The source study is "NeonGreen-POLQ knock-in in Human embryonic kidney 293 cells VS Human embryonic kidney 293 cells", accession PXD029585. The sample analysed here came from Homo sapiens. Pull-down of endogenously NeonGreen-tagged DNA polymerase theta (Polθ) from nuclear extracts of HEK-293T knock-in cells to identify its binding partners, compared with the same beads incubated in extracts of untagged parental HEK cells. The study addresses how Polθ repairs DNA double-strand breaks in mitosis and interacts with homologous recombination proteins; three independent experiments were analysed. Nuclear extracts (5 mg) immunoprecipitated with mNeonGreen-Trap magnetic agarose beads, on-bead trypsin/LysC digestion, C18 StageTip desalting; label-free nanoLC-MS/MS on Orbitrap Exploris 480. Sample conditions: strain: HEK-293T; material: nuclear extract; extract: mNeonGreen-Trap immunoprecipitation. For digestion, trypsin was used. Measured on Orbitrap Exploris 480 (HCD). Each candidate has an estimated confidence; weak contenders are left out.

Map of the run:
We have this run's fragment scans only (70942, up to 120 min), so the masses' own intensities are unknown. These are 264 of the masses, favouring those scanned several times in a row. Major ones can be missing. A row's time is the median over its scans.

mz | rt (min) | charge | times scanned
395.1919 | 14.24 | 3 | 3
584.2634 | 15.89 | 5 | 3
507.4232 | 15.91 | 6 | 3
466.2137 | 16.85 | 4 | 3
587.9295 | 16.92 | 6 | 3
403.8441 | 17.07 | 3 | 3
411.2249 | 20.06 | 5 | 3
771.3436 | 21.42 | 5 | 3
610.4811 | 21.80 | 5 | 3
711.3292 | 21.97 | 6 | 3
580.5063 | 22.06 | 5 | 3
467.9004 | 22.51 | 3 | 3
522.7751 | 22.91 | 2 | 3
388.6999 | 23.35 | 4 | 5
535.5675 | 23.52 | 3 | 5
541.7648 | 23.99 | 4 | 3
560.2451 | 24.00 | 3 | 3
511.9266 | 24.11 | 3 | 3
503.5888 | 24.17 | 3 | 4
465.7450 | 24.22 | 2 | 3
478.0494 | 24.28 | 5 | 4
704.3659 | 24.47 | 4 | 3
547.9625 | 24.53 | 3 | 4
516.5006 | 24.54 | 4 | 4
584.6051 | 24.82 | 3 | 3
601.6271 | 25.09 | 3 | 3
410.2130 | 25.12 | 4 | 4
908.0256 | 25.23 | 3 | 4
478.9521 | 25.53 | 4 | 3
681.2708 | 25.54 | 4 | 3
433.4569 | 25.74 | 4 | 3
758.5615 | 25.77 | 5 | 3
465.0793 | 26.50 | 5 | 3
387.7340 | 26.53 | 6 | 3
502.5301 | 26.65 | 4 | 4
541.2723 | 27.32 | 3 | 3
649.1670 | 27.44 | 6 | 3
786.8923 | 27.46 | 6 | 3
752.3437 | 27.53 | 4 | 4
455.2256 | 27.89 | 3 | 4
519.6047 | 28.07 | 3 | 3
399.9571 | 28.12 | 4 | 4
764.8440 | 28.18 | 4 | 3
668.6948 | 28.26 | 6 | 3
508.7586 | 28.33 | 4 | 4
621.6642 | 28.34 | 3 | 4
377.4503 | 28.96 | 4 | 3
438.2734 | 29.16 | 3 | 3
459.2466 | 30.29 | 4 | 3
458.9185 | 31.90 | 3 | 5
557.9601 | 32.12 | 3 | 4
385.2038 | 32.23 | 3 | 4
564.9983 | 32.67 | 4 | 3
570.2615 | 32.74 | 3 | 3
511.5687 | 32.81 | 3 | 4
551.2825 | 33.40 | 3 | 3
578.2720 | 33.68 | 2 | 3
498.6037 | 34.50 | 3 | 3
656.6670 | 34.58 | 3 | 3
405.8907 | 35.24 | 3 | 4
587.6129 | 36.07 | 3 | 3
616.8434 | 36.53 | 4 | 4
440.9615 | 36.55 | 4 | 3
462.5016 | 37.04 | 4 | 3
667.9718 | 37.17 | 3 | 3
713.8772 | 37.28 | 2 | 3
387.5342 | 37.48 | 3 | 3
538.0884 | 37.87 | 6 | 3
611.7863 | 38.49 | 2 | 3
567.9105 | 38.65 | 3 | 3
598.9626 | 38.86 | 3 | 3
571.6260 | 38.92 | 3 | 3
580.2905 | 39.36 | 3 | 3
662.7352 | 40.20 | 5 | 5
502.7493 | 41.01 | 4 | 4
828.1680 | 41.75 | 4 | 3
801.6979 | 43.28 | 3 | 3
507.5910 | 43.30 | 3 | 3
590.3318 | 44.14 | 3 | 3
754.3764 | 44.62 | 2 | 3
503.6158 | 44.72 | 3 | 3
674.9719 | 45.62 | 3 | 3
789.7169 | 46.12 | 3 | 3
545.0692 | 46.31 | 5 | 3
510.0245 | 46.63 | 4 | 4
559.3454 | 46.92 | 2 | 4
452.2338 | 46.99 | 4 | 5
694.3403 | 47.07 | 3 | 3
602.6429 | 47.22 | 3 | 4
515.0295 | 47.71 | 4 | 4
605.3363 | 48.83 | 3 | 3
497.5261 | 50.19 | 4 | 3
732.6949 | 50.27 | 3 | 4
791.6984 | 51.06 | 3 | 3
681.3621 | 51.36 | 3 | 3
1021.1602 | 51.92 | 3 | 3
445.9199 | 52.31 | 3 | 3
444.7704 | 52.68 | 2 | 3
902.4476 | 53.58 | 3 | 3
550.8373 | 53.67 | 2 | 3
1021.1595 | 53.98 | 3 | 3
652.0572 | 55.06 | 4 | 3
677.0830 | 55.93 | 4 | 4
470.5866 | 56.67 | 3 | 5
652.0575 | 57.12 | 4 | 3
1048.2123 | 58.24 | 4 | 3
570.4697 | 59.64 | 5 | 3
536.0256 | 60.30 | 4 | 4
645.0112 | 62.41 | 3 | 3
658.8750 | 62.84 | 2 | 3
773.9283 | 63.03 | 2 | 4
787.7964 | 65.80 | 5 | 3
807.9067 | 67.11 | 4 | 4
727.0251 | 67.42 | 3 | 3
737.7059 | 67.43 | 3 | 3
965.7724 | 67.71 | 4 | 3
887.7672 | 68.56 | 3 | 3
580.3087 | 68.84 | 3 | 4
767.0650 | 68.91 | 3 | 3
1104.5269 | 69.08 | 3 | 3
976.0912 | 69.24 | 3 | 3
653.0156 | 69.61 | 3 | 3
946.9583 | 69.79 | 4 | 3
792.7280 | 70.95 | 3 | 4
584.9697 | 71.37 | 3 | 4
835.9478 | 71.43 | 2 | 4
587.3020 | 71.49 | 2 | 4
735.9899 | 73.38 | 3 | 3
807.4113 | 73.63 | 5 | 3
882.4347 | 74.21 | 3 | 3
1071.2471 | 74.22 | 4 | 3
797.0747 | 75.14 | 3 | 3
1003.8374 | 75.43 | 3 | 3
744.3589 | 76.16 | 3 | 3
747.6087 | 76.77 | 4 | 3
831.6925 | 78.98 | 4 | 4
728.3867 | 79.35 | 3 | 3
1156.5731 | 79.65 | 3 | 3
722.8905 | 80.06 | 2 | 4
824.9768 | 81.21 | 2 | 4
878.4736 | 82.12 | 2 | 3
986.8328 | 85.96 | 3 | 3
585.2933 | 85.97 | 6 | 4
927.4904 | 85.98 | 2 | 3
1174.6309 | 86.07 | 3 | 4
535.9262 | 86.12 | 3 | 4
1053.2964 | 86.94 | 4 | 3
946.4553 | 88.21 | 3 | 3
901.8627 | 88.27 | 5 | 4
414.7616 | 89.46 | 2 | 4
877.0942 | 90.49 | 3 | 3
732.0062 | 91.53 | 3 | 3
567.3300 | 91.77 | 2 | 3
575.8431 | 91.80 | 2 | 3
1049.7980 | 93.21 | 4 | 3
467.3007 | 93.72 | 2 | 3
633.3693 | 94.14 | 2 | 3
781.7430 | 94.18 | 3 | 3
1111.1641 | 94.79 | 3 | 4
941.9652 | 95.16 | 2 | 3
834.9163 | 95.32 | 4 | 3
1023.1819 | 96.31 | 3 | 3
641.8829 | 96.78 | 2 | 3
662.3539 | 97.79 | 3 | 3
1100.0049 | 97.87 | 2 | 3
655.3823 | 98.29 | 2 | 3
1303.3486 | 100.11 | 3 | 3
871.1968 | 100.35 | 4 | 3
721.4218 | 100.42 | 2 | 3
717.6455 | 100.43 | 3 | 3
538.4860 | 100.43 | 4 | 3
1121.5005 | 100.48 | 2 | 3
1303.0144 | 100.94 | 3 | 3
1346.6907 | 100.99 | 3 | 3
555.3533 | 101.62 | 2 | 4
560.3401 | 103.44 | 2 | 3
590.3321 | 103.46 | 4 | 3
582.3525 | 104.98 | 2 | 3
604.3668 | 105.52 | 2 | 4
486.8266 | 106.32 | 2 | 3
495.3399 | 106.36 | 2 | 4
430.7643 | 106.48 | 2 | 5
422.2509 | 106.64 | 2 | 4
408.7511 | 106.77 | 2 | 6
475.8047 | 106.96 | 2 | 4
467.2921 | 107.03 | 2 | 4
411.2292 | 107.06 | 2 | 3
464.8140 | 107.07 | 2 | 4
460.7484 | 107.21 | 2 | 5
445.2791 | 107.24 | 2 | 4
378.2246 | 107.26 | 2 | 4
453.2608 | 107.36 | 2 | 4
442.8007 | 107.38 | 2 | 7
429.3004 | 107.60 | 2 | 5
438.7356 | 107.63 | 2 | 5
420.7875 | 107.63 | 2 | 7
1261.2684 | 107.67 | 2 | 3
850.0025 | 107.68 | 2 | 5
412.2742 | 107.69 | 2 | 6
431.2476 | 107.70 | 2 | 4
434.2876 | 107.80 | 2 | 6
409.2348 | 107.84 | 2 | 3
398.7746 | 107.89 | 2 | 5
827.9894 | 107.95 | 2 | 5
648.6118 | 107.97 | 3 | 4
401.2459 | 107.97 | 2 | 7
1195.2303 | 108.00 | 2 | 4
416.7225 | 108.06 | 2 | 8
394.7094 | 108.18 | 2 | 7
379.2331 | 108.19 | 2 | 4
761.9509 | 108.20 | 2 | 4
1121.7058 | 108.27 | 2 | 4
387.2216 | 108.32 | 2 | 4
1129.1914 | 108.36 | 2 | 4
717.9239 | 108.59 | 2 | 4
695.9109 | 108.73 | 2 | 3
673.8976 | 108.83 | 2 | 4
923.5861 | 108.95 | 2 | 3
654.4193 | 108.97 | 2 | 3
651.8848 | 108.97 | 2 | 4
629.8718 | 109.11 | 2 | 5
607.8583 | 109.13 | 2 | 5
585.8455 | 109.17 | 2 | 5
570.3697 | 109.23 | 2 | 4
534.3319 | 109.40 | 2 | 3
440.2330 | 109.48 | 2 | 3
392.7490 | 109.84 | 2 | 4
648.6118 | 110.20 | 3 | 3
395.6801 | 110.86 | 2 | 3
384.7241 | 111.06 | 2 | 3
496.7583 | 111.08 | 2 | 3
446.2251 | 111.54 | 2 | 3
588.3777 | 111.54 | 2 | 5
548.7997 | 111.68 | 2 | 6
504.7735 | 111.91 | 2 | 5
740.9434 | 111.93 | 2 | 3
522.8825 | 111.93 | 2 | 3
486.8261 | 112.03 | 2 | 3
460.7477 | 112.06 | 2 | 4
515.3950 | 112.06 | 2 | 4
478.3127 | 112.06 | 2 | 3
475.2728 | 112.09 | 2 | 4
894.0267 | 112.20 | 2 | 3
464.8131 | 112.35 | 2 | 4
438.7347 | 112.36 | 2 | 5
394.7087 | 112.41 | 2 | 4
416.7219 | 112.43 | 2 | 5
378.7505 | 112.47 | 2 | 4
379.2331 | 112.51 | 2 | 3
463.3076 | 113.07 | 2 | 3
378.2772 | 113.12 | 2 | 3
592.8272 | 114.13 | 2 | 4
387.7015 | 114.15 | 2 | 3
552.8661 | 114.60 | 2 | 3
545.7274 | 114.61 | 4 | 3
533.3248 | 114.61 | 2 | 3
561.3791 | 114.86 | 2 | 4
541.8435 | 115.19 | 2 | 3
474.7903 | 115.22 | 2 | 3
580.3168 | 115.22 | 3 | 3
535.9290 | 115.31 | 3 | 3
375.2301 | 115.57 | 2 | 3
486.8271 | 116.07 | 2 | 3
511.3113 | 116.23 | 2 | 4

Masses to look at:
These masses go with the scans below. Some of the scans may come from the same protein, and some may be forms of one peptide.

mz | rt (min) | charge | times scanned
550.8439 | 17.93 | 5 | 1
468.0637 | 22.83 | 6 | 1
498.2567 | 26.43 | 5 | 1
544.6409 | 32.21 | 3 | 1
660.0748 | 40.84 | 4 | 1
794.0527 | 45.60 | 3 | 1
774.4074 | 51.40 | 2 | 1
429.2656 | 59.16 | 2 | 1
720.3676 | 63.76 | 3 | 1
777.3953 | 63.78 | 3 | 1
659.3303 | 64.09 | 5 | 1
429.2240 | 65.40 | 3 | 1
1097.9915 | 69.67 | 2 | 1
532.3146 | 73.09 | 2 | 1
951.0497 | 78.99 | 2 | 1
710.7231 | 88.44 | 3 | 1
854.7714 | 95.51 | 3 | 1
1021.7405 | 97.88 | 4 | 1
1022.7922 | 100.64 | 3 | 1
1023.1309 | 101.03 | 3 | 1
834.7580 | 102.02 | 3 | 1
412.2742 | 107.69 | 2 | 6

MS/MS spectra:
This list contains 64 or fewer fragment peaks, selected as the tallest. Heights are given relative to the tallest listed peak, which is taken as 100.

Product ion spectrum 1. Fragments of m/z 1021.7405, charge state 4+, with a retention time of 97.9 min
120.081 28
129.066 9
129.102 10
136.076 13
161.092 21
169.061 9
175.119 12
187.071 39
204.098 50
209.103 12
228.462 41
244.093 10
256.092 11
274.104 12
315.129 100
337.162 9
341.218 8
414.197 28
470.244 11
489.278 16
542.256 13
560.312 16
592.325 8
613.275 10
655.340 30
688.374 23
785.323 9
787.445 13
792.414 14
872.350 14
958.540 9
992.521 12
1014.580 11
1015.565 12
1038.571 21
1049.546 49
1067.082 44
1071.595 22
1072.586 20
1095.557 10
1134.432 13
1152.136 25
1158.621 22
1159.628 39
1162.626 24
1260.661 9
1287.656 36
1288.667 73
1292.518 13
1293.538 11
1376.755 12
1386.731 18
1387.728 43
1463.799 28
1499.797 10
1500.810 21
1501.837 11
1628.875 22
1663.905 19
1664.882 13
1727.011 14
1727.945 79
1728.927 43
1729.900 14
Top candidate: AHQFEGDSFDSASEGSEGLGPCVLSLSTLIGTVAETSKEK
ID confidence: 90%
From: Germinal-center associated nuclear protein (MCM3AP, O60318)
Fragment assignments:
* 592.33 = y5
* 792.41 = y7
* 992.52 = y9
* 1049.55 = y10
* 1162.63 = y11
* 1376.76 = y13
* 1463.80 = y14
* 1663.91 = y16
* 1038.57 = y20++
* 1067.08 = y21++
* 1152.14 = y23++
* 1288.67 = y26++
* 209.10 = b2
* 337.16 = b3
* 613.28 = b5
* 785.32 = b7
* 872.35 = b8
* 1134.43 = b10
* 1292.52 = b12
* 129.10 = y1-H2O
* 1387.73 = y28-H2O++
* 256.09 = internal DSA-H2O
* 274.10 = internal DSA
* 120.08 = immonium F

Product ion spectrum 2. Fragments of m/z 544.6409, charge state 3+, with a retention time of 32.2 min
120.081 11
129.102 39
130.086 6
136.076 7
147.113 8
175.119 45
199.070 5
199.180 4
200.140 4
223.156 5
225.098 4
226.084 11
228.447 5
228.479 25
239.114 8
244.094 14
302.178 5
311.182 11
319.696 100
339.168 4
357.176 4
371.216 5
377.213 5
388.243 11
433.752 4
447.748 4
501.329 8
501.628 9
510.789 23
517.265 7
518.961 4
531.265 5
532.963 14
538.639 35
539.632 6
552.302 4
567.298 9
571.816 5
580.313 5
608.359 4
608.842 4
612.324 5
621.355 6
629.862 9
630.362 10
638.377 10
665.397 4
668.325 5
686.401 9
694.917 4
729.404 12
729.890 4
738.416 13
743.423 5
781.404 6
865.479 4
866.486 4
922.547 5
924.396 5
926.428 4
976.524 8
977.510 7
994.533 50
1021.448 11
Top candidate: ENLVRPGIDHLGRR
ID confidence: 99%
From: SR-related and CTD-associated factor 8 (SCAF8, Q9UPN6)
Fragment assignments:
* 175.12 = y1
* 388.24 = y3
* 501.33 = y4
* 319.70 = y5++
* 377.21 = y6++
* 433.75 = y7++
* 510.79 = y9++
* 694.92 = y12++
* 501.63 = y13+++
* 244.09 = b2
* 357.18 = b3
* 994.53 = b9
* 729.40 = b13++
* 371.22 = y3-NH3
* 621.36 = y5-NH3
* 311.18 = y5-NH3++
* 629.86 = y11-NH3++
* 686.40 = y12-NH3++
* 743.42 = y13-NH3++
* 226.08 = b2-H2O
* 339.17 = b3-H2O
* 976.52 = b9-H2O
* 977.51 = b9-NH3
* 538.64 = precursor-H2O+++
* 630.36 = y11-NH3++ isotope

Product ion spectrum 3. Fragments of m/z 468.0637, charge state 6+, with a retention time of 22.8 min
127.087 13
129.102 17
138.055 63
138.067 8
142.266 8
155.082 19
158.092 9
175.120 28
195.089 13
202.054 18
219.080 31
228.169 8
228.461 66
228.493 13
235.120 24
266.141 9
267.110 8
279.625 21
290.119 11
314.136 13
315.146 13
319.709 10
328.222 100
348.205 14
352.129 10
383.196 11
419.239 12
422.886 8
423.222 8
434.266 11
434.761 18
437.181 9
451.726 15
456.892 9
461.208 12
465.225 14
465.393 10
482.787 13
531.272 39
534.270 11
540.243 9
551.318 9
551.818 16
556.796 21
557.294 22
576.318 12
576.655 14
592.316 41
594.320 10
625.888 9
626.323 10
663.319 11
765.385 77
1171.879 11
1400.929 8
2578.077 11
Top candidate: HGHEPAEDSDPLSRGDHPPDKRPVR isolated at M+2
ID confidence: 90%
From: Germinal-center associated nuclear protein (MCM3AP, O60318)
Fragment assignments:
* 175.12 = y1
* 328.22 = y5++
* 434.27 = y7++
* 482.79 = y8++
* 551.32 = y9++
* 576.32 = y15+++
* 195.09 = b2
* 279.63 = b5++
* 315.15 = b6++
* 437.18 = b8++
* 158.09 = y1-NH3
* 319.71 = y5-NH3++
* 314.14 = b3-H2O
* 551.82 = y9++ isotope
* 576.66 = y15+++ isotope

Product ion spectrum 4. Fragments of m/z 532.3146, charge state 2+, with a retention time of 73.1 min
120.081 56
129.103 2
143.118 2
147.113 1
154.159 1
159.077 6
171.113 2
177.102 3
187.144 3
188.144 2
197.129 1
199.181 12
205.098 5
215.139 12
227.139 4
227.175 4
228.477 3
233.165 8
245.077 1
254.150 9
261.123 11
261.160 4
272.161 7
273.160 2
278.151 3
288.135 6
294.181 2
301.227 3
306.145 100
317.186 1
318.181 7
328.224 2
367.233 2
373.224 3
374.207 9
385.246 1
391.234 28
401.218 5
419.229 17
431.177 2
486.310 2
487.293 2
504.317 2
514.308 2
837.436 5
Top candidate: ILAFDLLMK
ID confidence: 75%
Not ruled out: none of these, 25%
From: tRNA (32-2'-O)-methyltransferase regulator THADA (THADA, Q6YHU6), if the peptide is right
Fragment assignments:
* 147.11 = y1
* 278.15 = y2
* 391.23 = y3
* 504.32 = y4
* 837.44 = y7
* 419.23 = y7++
* 227.18 = b2
* 129.10 = y1-H2O
* 261.12 = y2-NH3
* 373.22 = y3-H2O
* 374.21 = y3-NH3
* 486.31 = y4-H2O
* 487.29 = y4-NH3
* 199.18 = a2
* 120.08 = immonium F

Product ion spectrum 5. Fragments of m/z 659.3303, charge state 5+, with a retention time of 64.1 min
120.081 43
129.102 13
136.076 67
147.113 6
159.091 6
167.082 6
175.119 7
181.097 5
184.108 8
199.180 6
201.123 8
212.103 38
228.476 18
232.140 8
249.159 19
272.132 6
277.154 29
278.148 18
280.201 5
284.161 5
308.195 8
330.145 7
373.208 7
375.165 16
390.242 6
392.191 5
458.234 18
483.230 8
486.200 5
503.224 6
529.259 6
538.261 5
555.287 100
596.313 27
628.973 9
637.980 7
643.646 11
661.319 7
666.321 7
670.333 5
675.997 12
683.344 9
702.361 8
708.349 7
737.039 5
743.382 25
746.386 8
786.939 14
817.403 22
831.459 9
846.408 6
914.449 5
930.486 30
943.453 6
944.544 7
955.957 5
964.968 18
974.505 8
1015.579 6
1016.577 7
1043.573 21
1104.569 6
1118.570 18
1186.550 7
Top candidate: RDPNLFPFEKEGPHYTPPIPNYQPPEGR
ID confidence: 99%
From: Large ribosomal subunit protein mL40 (MRPL40, Q9NQ50)
Fragment assignments:
* 175.12 = y1
* 232.14 = y2
* 181.10 = y3++
* 458.23 = y4
* 555.29 = y5
* 278.15 = y5++
* 683.34 = y6
* 846.41 = y7
* 529.26 = y9++
* 272.13 = b2
* 483.23 = b4
* 596.31 = b5
* 743.38 = b6
* 914.45 = b15++
* 964.97 = b16++
* 643.65 = b16+++
* 676.00 = b17+++
* 708.35 = b18+++
* 1118.57 = b19++
* 538.26 = y5-NH3
* 666.32 = y6-NH3
* 955.96 = b16-H2O++
* 184.11 = internal PN-CO
* 212.10 = internal PN
* 308.20 = internal PPI
* 375.17 = internal PNY
* 503.22 = internal PNYQ
* 120.08 = immonium F
* 136.08 = immonium Y

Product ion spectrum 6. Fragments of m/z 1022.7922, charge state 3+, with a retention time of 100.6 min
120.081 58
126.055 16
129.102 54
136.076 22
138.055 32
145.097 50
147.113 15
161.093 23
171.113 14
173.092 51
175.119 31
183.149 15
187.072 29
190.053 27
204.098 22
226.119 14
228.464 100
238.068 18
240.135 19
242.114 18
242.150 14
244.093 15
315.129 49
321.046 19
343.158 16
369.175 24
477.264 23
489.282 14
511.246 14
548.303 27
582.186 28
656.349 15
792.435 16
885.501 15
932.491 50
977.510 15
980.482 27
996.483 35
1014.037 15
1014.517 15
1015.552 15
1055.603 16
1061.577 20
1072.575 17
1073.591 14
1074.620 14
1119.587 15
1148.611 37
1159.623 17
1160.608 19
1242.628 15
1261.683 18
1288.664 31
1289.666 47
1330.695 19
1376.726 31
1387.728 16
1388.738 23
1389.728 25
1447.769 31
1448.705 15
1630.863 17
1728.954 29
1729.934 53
Top candidate: TASTMENDEESVKEASDFVGM(ox)MLAAATSK
ID confidence: 80%
Not ruled out: TASTMENDEESVKEASDFVGMM(ox)LAAATSK, 5%; none of these, 15%
The fragments leave the site open.
From: Solute carrier family 25 member 36 (SLC25A36, Q96CQ1)
Fragment assignments for the leading candidate:
* 147.11 = y1
* 477.26 = y5
* 548.30 = y6
* 792.44 = y8
* 996.48 = y10
* 1242.63 = y12
* 173.09 = b2
* 129.10 = y1-H2O
* 932.49 = y10-CH4SO
* 242.11 = b3-H2O
* 343.16 = b4-H2O
* 145.10 = a2
* 120.08 = immonium F

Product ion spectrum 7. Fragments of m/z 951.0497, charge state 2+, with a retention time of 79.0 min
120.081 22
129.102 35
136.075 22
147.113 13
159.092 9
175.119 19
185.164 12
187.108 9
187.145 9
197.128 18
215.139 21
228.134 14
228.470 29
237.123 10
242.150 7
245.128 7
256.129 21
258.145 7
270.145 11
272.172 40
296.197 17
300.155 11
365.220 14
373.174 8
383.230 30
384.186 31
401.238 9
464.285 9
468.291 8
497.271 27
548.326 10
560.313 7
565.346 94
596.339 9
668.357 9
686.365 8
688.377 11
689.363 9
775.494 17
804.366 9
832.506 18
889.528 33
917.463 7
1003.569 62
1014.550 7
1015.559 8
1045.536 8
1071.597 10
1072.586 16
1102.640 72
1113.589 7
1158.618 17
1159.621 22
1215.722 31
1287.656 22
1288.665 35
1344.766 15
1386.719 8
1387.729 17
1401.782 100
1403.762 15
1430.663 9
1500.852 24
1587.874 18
Top candidate: LTVSVGEIVNGGPLPPVPR
ID confidence: 99%
From: Germinal-center associated nuclear protein (MCM3AP, O60318)
Fragment assignments:
* 175.12 = y1
* 272.17 = y2
* 468.29 = y4
* 565.35 = y5
* 832.51 = y8
* 889.53 = y9
* 1003.57 = y10
* 1102.64 = y11
* 1215.72 = y12
* 1344.77 = y13
* 1401.78 = y14
* 1500.85 = y15
* 1587.87 = y16
* 215.14 = b2
* 401.24 = b4
* 686.37 = b7
* 548.33 = y5-NH3
* 197.13 = b2-H2O
* 296.20 = b3-H2O
* 383.23 = b4-H2O
* 668.36 = b7-H2O
* 187.15 = a2
* 187.11 = internal VS
* 300.16 = internal GEI
* 365.22 = internal GPLP
* 373.17 = internal SVGE

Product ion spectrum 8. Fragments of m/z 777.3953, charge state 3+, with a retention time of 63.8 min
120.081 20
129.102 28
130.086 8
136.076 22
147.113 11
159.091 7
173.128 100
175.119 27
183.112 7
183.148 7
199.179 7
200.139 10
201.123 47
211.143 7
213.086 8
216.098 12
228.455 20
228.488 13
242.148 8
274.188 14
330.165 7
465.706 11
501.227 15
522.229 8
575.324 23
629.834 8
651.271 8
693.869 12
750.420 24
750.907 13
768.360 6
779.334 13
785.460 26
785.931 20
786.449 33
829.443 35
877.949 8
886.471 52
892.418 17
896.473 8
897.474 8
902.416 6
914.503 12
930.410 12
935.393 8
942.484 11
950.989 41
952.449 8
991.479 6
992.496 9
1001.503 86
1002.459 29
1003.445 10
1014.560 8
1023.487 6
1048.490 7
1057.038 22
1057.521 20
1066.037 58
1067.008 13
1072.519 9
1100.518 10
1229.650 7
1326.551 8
Top candidate: AGVRQGCEEAVSQVEPLPSLMK isolated at M+2
ID confidence: 80%
Not ruled out: AGVRQGCEEAVSQ(deam)VEPLPSLMK isolated at M+1, 5%
The 1 Da shift has two readings: isotope or deamidation.
From: Germinal-center associated nuclear protein (MCM3AP, O60318)
Fragment assignments for the leading candidate:
* 147.11 = y1
* 575.32 = y5
* 785.46 = y7
* 914.50 = y8
* 930.41 = b9
* 465.71 = b9++
* 501.23 = b10++
* 1100.52 = b11
* 129.10 = y1-H2O
* 130.09 = y1-NH3
* 897.47 = y8-NH3
* 200.14 = a3
* 902.42 = a9
* 1072.52 = a11

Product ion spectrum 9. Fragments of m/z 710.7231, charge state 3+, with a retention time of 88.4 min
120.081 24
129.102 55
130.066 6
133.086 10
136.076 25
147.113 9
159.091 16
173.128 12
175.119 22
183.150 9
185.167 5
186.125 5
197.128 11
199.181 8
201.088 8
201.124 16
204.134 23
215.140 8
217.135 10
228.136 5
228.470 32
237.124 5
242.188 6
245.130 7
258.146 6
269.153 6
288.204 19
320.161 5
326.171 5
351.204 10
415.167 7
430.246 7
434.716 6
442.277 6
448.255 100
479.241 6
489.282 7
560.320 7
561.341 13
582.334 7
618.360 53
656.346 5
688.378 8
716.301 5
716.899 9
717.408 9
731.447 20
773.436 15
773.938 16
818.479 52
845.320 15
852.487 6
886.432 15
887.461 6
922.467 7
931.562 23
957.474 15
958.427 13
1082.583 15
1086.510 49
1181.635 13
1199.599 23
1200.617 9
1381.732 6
Top candidate: KIPCDVTEAEIISLGLPFGK
ID confidence: 99%
From: Polypyrimidine tract-binding protein 3 (PTBP3, O95758)
Fragment assignments:
* 147.11 = y1
* 204.13 = y2
* 351.20 = y3
* 448.26 = y4
* 561.34 = y5
* 618.36 = y6
* 731.45 = y7
* 818.48 = y8
* 931.56 = y9
* 242.19 = b2
* 656.35 = b6
* 886.43 = b8
* 957.47 = b9
* 479.24 = b9++
* 1086.51 = b10
* 1199.60 = b11
* 129.10 = y1-H2O
* 186.13 = y2-H2O
* 430.25 = y4-H2O
* 887.46 = y17-H2O++
* 320.16 = b6-NH3++
* 434.72 = b8-H2O++
* 173.13 = internal VT-CO
* 201.09 = internal EA
* 201.12 = internal VT
* 217.14 = internal PF-CO
* 245.13 = internal PF
* 258.15 = internal SLG
* 415.17 = internal PCDV
* 120.08 = immonium F

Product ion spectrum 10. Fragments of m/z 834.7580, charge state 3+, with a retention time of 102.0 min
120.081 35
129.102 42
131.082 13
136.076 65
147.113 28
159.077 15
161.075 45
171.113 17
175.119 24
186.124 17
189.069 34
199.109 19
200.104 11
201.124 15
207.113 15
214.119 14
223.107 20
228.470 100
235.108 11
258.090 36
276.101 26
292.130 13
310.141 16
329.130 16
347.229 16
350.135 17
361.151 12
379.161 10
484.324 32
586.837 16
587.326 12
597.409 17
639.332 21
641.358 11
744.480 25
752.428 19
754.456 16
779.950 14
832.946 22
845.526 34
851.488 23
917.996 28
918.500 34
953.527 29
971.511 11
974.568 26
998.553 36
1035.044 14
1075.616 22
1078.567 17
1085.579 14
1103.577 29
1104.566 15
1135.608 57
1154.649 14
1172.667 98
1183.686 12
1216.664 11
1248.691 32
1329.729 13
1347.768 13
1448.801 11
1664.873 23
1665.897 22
Top candidate: GMSASYAGISETVIHFVIYESIK
ID confidence: 99%
From: Solute carrier family 25 member 36 (SLC25A36, Q96CQ1)
Fragment assignments:
* 147.11 = y1
* 347.23 = y3
* 639.33 = y5
* 752.43 = y6
* 851.49 = y7
* 998.55 = y8
* 1135.61 = y9
* 1248.69 = y10
* 1347.77 = y11
* 1448.80 = y12
* 1664.87 = y14
* 832.95 = y14++
* 918.00 = y16++
* 953.53 = y17++
* 1035.04 = y18++
* 1078.57 = y19++
* 189.07 = b2
* 276.10 = b3
* 129.10 = y1-H2O
* 258.09 = b3-H2O
* 329.13 = b4-H2O
* 161.08 = a2
* 131.08 = internal SA-CO
* 159.08 = internal SA
* 171.11 = internal GI
* 201.12 = internal IS
* 292.13 = internal YAG
* 379.16 = internal SYAG
* 120.08 = immonium F
* 136.08 = immonium Y
* 918.50 = y16++ isotope
Looks chimeric with: AYDLLDKVNALLPTETFIPVIR (3+, m/z 834.47): y1 175.12, b2 235.11, b3 350.14, y4 484.32, y5 597.41, y6 744.48, y7 845.53, y8 974.57, y9 1075.62, b10 1103.58, y10 1172.67

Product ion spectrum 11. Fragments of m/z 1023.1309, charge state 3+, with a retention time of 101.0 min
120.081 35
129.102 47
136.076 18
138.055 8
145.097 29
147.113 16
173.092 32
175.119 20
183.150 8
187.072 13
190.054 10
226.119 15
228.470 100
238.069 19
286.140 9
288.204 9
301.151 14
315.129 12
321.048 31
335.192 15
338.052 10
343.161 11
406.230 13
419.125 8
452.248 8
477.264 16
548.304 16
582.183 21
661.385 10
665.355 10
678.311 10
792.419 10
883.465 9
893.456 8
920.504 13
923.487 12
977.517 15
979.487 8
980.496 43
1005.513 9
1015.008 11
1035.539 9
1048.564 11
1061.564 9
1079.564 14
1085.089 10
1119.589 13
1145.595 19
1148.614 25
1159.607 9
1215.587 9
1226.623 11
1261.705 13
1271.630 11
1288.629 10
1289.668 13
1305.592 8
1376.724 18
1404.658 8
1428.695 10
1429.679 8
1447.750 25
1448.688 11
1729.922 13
Top candidate: TASTM(ox)ENDEESVKEASDFVGMMLAAATSK isolated at M+1
ID confidence: 85%
Not ruled out: none of these, 15%
From: Solute carrier family 25 member 36 (SLC25A36, Q96CQ1)
Fragment assignments:
* 147.11 = y1
* 335.19 = y3
* 406.23 = y4
* 477.26 = y5
* 548.30 = y6
* 661.39 = y7
* 792.42 = y8
* 980.50 = y10
* 1079.56 = y11
* 1226.62 = y12
* 1428.70 = y14
* 173.09 = b2
* 129.10 = y1-H2O
* 1061.56 = y11-H2O
* 343.16 = b4-H2O
* 145.10 = a2
* 120.08 = immonium F

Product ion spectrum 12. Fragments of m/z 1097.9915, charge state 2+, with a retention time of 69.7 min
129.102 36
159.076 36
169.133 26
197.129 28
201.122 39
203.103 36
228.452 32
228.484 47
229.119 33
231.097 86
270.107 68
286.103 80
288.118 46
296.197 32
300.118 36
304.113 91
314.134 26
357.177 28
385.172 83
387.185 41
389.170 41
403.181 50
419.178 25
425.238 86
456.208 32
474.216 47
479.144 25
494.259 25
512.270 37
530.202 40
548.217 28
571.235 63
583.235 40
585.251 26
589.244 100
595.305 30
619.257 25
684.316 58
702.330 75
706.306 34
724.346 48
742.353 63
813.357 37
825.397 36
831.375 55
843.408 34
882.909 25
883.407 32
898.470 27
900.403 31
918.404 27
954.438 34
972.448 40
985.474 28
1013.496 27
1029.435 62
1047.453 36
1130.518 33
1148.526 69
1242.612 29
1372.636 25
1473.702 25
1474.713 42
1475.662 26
Top candidate: SDTVADIESEPVVESTETEGT
ID confidence: 90%
From: SR-related and CTD-associated factor 8 (SCAF8, Q9UPN6)
Fragment assignments:
* 1148.53 = y11
* 304.11 = b3
* 403.18 = b4
* 474.22 = b5
* 589.24 = b6
* 702.33 = b7
* 831.38 = b8
* 918.40 = b9
* 1047.45 = b10
* 159.08 = y2-H2O
* 288.12 = y3-H2O
* 389.17 = y4-H2O
* 619.26 = y6-H2O
* 1130.52 = y11-H2O
* 286.10 = b3-H2O
* 385.17 = b4-H2O
* 456.21 = b5-H2O
* 571.24 = b6-H2O
* 684.32 = b7-H2O
* 813.36 = b8-H2O
* 900.40 = b9-H2O
* 1029.44 = b10-H2O
* 169.13 = internal PV-CO
* 197.13 = internal PV
* 201.12 = internal TV
* 203.10 = internal TE-CO
* 229.12 = internal DI
* 231.10 = internal TE
* 296.20 = internal PVV
* 314.13 = internal SEP
* 387.19 = internal DTVA
* 419.18 = internal STET
* 425.24 = internal EPVV
* 512.27 = internal PVVES

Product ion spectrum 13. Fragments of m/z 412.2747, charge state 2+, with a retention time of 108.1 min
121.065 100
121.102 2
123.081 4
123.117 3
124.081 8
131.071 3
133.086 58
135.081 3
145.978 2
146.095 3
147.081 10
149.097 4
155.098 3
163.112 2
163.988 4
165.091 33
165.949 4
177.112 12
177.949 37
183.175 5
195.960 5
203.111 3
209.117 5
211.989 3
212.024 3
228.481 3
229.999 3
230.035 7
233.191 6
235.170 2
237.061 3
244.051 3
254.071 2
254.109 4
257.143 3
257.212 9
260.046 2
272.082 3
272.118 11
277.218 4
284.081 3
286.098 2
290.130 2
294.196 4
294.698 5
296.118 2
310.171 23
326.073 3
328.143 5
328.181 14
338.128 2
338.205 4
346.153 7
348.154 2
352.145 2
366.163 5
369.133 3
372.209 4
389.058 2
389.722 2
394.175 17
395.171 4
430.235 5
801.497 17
Top candidate: no confident match

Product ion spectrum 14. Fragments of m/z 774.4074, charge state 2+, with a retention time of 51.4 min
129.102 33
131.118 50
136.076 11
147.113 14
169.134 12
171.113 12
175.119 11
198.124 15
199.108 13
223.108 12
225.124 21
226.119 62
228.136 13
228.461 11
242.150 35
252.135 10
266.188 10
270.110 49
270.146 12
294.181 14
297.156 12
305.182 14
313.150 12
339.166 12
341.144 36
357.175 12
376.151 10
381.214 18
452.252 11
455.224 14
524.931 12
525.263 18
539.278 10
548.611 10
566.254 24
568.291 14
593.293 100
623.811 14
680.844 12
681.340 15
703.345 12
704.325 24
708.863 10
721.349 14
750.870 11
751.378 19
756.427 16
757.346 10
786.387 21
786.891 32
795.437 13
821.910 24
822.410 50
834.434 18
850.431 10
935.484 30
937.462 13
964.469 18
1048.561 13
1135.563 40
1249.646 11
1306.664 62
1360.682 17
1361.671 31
Top candidate: LQGGGSLTLQPDYAK
ID confidence: 99%
From: Protein shisa-8 (SHISA8, B8ZZ34)
Fragment assignments:
* 147.11 = y1
* 381.21 = y3
* 593.29 = y5
* 721.35 = y6
* 834.43 = y7
* 935.48 = y8
* 1048.56 = y9
* 1249.65 = y12
* 1306.66 = y13
* 242.15 = b2
* 129.10 = y1-H2O
* 703.35 = y6-H2O
* 704.33 = y6-NH3
* 708.86 = y14-H2O++
* 225.12 = b2-NH3
* 339.17 = b4-NH3
* 341.14 = internal QPD
* 376.15 = internal PDY
* 136.08 = immonium Y

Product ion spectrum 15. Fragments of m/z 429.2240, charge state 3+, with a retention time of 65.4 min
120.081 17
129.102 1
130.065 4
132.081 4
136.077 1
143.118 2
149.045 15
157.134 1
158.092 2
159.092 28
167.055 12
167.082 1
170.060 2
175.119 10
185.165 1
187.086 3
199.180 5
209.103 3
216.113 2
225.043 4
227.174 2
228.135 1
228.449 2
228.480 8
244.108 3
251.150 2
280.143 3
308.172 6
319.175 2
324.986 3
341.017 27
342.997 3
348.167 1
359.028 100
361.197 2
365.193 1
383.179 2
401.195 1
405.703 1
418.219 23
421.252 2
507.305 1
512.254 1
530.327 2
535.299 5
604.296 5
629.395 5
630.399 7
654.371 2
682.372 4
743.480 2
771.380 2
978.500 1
Top candidate: VAHLNFWGWR
ID confidence: 99%
From: Transmembrane protein 186 (TMEM186, Q96B77)
Fragment assignments:
* 175.12 = y1
* 361.20 = y2
* 418.22 = y3
* 604.30 = y4
* 978.50 = y7
* 308.17 = b3
* 421.25 = b4
* 535.30 = b5
* 682.37 = b6
* 158.09 = y1-NH3
* 401.20 = y3-NH3
* 143.12 = a2
* 507.31 = a5
* 654.37 = a6
* 365.19 = internal HLN
* 120.08 = immonium F
* 159.09 = immonium W

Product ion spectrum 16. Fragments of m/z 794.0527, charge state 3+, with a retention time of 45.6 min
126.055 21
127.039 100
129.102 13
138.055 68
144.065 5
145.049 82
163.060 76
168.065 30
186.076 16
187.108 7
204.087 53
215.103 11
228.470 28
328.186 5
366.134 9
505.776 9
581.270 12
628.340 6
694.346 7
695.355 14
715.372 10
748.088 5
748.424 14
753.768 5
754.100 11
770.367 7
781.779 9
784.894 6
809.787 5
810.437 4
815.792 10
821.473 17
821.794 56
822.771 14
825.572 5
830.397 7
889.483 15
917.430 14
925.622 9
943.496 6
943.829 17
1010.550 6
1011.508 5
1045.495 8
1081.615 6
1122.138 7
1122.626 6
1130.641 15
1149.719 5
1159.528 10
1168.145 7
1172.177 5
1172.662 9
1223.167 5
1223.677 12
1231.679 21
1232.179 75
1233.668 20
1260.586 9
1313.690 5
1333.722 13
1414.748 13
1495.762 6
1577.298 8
Top candidate: KPGDGEVSPSTEDAPFQHSPLGK
ID confidence: 60%
Not ruled out: none of these, 40%
From: Germinal-center associated nuclear protein (MCM3AP, O60318), if the peptide is right
Fragment assignments:
* 1010.55 = y9
* 505.78 = y9++
* 770.37 = b8
* 129.10 = y1-H2O
* 187.11 = y2-NH3
* 748.42 = y7-H2O

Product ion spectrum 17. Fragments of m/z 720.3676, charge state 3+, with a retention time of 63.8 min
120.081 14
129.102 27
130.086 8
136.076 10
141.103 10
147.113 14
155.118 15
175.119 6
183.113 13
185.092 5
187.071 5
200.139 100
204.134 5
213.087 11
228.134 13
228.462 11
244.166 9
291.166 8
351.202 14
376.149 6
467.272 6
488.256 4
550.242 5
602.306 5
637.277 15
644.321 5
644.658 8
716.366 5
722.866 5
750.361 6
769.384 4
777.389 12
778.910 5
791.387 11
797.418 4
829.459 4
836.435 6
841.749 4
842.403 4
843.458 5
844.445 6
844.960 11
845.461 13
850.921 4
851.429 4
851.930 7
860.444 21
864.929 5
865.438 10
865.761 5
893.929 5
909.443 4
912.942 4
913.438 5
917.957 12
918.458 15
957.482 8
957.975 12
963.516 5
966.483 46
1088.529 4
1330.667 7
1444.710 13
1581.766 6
Top candidate: NIPDYLNDRTILENHFGK
ID confidence: 99%
From: Germinal-center associated nuclear protein (MCM3AP, O60318)
Fragment assignments:
* 147.11 = y1
* 204.13 = y2
* 351.20 = y3
* 602.31 = y5
* 778.91 = y13++
* 860.44 = y14++
* 917.96 = y15++
* 966.48 = y16++
* 644.66 = y16+++
* 228.13 = b2
* 716.37 = b6
* 129.10 = y1-H2O
* 130.09 = y1-NH3
* 851.93 = y14-NH3++
* 909.44 = y15-NH3++
* 957.48 = y16-H2O++
* 957.98 = y16-NH3++
* 200.14 = a2
* 185.09 = internal PD-CO
* 213.09 = internal PD
* 376.15 = internal PDY
* 120.08 = immonium F
* 136.08 = immonium Y
* 918.46 = y15++ isotope

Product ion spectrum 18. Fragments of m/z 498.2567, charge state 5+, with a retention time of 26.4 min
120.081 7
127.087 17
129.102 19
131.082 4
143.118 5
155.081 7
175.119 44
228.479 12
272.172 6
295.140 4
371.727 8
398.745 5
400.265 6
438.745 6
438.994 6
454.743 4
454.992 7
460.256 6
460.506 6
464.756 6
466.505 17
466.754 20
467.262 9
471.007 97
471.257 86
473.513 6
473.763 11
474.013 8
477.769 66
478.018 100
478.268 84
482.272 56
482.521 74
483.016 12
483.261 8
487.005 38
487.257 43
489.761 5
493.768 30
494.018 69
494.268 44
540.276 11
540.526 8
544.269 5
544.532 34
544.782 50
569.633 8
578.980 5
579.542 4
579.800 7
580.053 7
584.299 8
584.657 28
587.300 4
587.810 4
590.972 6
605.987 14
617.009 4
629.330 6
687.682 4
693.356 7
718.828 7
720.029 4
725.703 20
Top candidate: no peptide assigned

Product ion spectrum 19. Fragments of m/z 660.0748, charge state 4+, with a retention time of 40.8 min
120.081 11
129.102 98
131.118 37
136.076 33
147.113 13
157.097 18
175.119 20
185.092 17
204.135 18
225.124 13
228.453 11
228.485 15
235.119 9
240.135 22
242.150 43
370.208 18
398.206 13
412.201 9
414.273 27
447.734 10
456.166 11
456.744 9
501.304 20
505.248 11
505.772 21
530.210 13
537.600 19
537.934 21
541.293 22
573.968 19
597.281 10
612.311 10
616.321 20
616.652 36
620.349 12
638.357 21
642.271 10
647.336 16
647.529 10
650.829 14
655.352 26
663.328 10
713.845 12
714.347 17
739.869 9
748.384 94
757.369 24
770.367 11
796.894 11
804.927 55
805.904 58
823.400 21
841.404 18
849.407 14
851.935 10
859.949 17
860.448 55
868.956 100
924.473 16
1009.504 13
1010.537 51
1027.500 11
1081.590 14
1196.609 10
Top candidate: EKKPGDGEVSPSTEDAPFQHSPLGK
ID confidence: 99%
From: Germinal-center associated nuclear protein (MCM3AP, O60318)
Fragment assignments:
* 147.11 = y1
* 204.14 = y2
* 414.27 = y4
* 501.30 = y5
* 638.36 = y6
* 1010.54 = y9
* 505.77 = y9++
* 1081.59 = y10
* 541.29 = y10++
* 1196.61 = y11
* 663.33 = y12++
* 713.85 = y13++
* 757.37 = y14++
* 505.25 = y14+++
* 805.90 = y15++
* 537.60 = y15+++
* 849.41 = y16++
* 242.15 = b4++
* 655.35 = b6
* 841.40 = b8
* 1027.50 = b10
* 129.10 = y1-H2O
* 620.35 = y6-H2O
* 796.89 = y15-H2O++
* 240.14 = b2-H2O
* 823.40 = b8-H2O
* 412.20 = b8-H2O++
* 1009.50 = b10-H2O
* 398.21 = internal KPGD
* 530.21 = internal PSTED
* 597.28 = internal PFQHS
* 120.08 = immonium F
* 537.93 = y15+++ isotope
* 714.35 = y13++ isotope

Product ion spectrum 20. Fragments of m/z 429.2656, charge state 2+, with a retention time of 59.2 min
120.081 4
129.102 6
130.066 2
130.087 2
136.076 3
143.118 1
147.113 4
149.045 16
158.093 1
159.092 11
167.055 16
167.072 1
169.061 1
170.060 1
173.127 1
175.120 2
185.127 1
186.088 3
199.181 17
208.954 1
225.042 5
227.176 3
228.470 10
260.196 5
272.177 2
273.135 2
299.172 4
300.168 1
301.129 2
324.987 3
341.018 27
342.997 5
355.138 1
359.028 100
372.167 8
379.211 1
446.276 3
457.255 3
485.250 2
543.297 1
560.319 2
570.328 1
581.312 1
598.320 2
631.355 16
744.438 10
Top candidate: ILANWLK
ID confidence: 99%
From: Germinal-center associated nuclear protein (MCM3AP, O60318)
Fragment assignments:
* 147.11 = y1
* 260.20 = y2
* 446.28 = y3
* 560.32 = y4
* 631.36 = y5
* 744.44 = y6
* 227.18 = b2
* 129.10 = y1-H2O
* 130.09 = y1-NH3
* 543.30 = y4-NH3
* 581.31 = b5-NH3
* 199.18 = a2
* 299.17 = internal LAN
* 372.17 = internal ANW
* 485.25 = internal LANW
* 159.09 = immonium W

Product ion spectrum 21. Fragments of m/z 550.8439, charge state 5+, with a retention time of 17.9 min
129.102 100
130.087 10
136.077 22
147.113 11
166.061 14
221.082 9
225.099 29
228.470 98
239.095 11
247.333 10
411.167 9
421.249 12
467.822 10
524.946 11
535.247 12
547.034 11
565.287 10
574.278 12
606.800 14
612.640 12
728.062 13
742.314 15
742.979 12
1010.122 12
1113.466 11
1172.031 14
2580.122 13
Top candidate: unassigned

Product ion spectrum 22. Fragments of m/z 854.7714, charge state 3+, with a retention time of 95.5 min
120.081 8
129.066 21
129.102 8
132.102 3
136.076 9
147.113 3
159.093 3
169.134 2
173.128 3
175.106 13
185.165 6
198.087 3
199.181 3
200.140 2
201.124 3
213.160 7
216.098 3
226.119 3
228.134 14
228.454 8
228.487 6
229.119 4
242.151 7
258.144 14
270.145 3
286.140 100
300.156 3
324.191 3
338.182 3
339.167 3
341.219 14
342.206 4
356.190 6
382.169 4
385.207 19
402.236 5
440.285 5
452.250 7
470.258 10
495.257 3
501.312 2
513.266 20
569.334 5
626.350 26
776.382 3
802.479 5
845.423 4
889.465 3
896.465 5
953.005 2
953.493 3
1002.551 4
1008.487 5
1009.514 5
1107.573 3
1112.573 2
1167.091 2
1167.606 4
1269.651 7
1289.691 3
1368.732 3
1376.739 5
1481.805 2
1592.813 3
Top candidate: GASAEELLAQCLSSSLLLEKEENK
ID confidence: 90%
From: Germinal-center associated nuclear protein (MCM3AP, O60318)
Fragment assignments:
* 147.11 = y1
* 776.38 = y6
* 889.47 = y7
* 1002.55 = y8
* 1289.69 = y11
* 1376.74 = y12
* 1592.81 = y14
* 896.47 = y16++
* 953.01 = y17++
* 129.07 = b2
* 216.10 = b3
* 129.10 = y1-H2O
* 198.09 = b3-H2O

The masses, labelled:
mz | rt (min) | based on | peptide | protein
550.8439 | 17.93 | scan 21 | unknown | -
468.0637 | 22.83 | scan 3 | HGHEPAEDSDPLSRGDHPPDKRPVR isolated at M+2 | MCM3AP
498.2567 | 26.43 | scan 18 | unknown | -
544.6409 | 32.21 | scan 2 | ENLVRPGIDHLGRR | SCAF8
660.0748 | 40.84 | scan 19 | EKKPGDGEVSPSTEDAPFQHSPLGK | MCM3AP
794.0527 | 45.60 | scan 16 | KPGDGEVSPSTEDAPFQHSPLGK (uncertain) | MCM3AP, if the peptide is right
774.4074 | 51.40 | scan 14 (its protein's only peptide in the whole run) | LQGGGSLTLQPDYAK | SHISA8 (rests on one peptide)
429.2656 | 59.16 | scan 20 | ILANWLK | MCM3AP
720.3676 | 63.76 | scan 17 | NIPDYLNDRTILENHFGK | MCM3AP
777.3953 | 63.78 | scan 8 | AGVRQGCEEAVSQVEPLPSLMK isolated at M+2 (uncertain) | MCM3AP
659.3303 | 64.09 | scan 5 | RDPNLFPFEKEGPHYTPPIPNYQPPEGR | MRPL40
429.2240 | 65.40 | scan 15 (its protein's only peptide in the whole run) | VAHLNFWGWR | TMEM186 (rests on one peptide)
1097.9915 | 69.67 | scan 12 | SDTVADIESEPVVESTETEGT | SCAF8
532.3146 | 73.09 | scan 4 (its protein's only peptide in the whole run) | ILAFDLLMK (uncertain) | THADA, if the peptide is right (rests on one peptide)
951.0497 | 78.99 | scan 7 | LTVSVGEIVNGGPLPPVPR | MCM3AP
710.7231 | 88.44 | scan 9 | KIPCDVTEAEIISLGLPFGK | PTBP3
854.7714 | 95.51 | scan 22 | GASAEELLAQCLSSSLLLEKEENK | MCM3AP
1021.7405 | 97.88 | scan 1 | AHQFEGDSFDSASEGSEGLGPCVLSLSTLIGTVAETSKEK | MCM3AP
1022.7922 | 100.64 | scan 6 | TASTMENDEESVKEASDFVGM(ox)MLAAATSK (site uncertain) | SLC25A36
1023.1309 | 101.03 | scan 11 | TASTM(ox)ENDEESVKEASDFVGMMLAAATSK isolated at M+1 | SLC25A36
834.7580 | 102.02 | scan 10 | GMSASYAGISETVIHFVIYESIK | SLC25A36
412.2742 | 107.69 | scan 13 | unknown | -

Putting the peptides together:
- Scans 1, 3, 7, 8, 17, 19, 20 and 22: 8 peptides of Germinal-center associated nuclear protein (MCM3AP, O60318). These scans cover residues 268-289, 304-328, 441-458, 518-542, 567-606, 958-976, 1380-1386 and 1854-1877 of its 1980 residues. Scan 16 may belong here too.
- Scans 2 and 12: 2 peptides of SR-related and CTD-associated factor 8 (SCAF8, Q9UPN6). These scans cover residues 1069-1082 and 1251-1271 of its 1271 residues.
- Scans 6, 10 and 11: 2 peptides of Solute carrier family 25 member 36 (SLC25A36, Q96CQ1). These scans cover residues 179-201 and 209-237 of its 311 residues.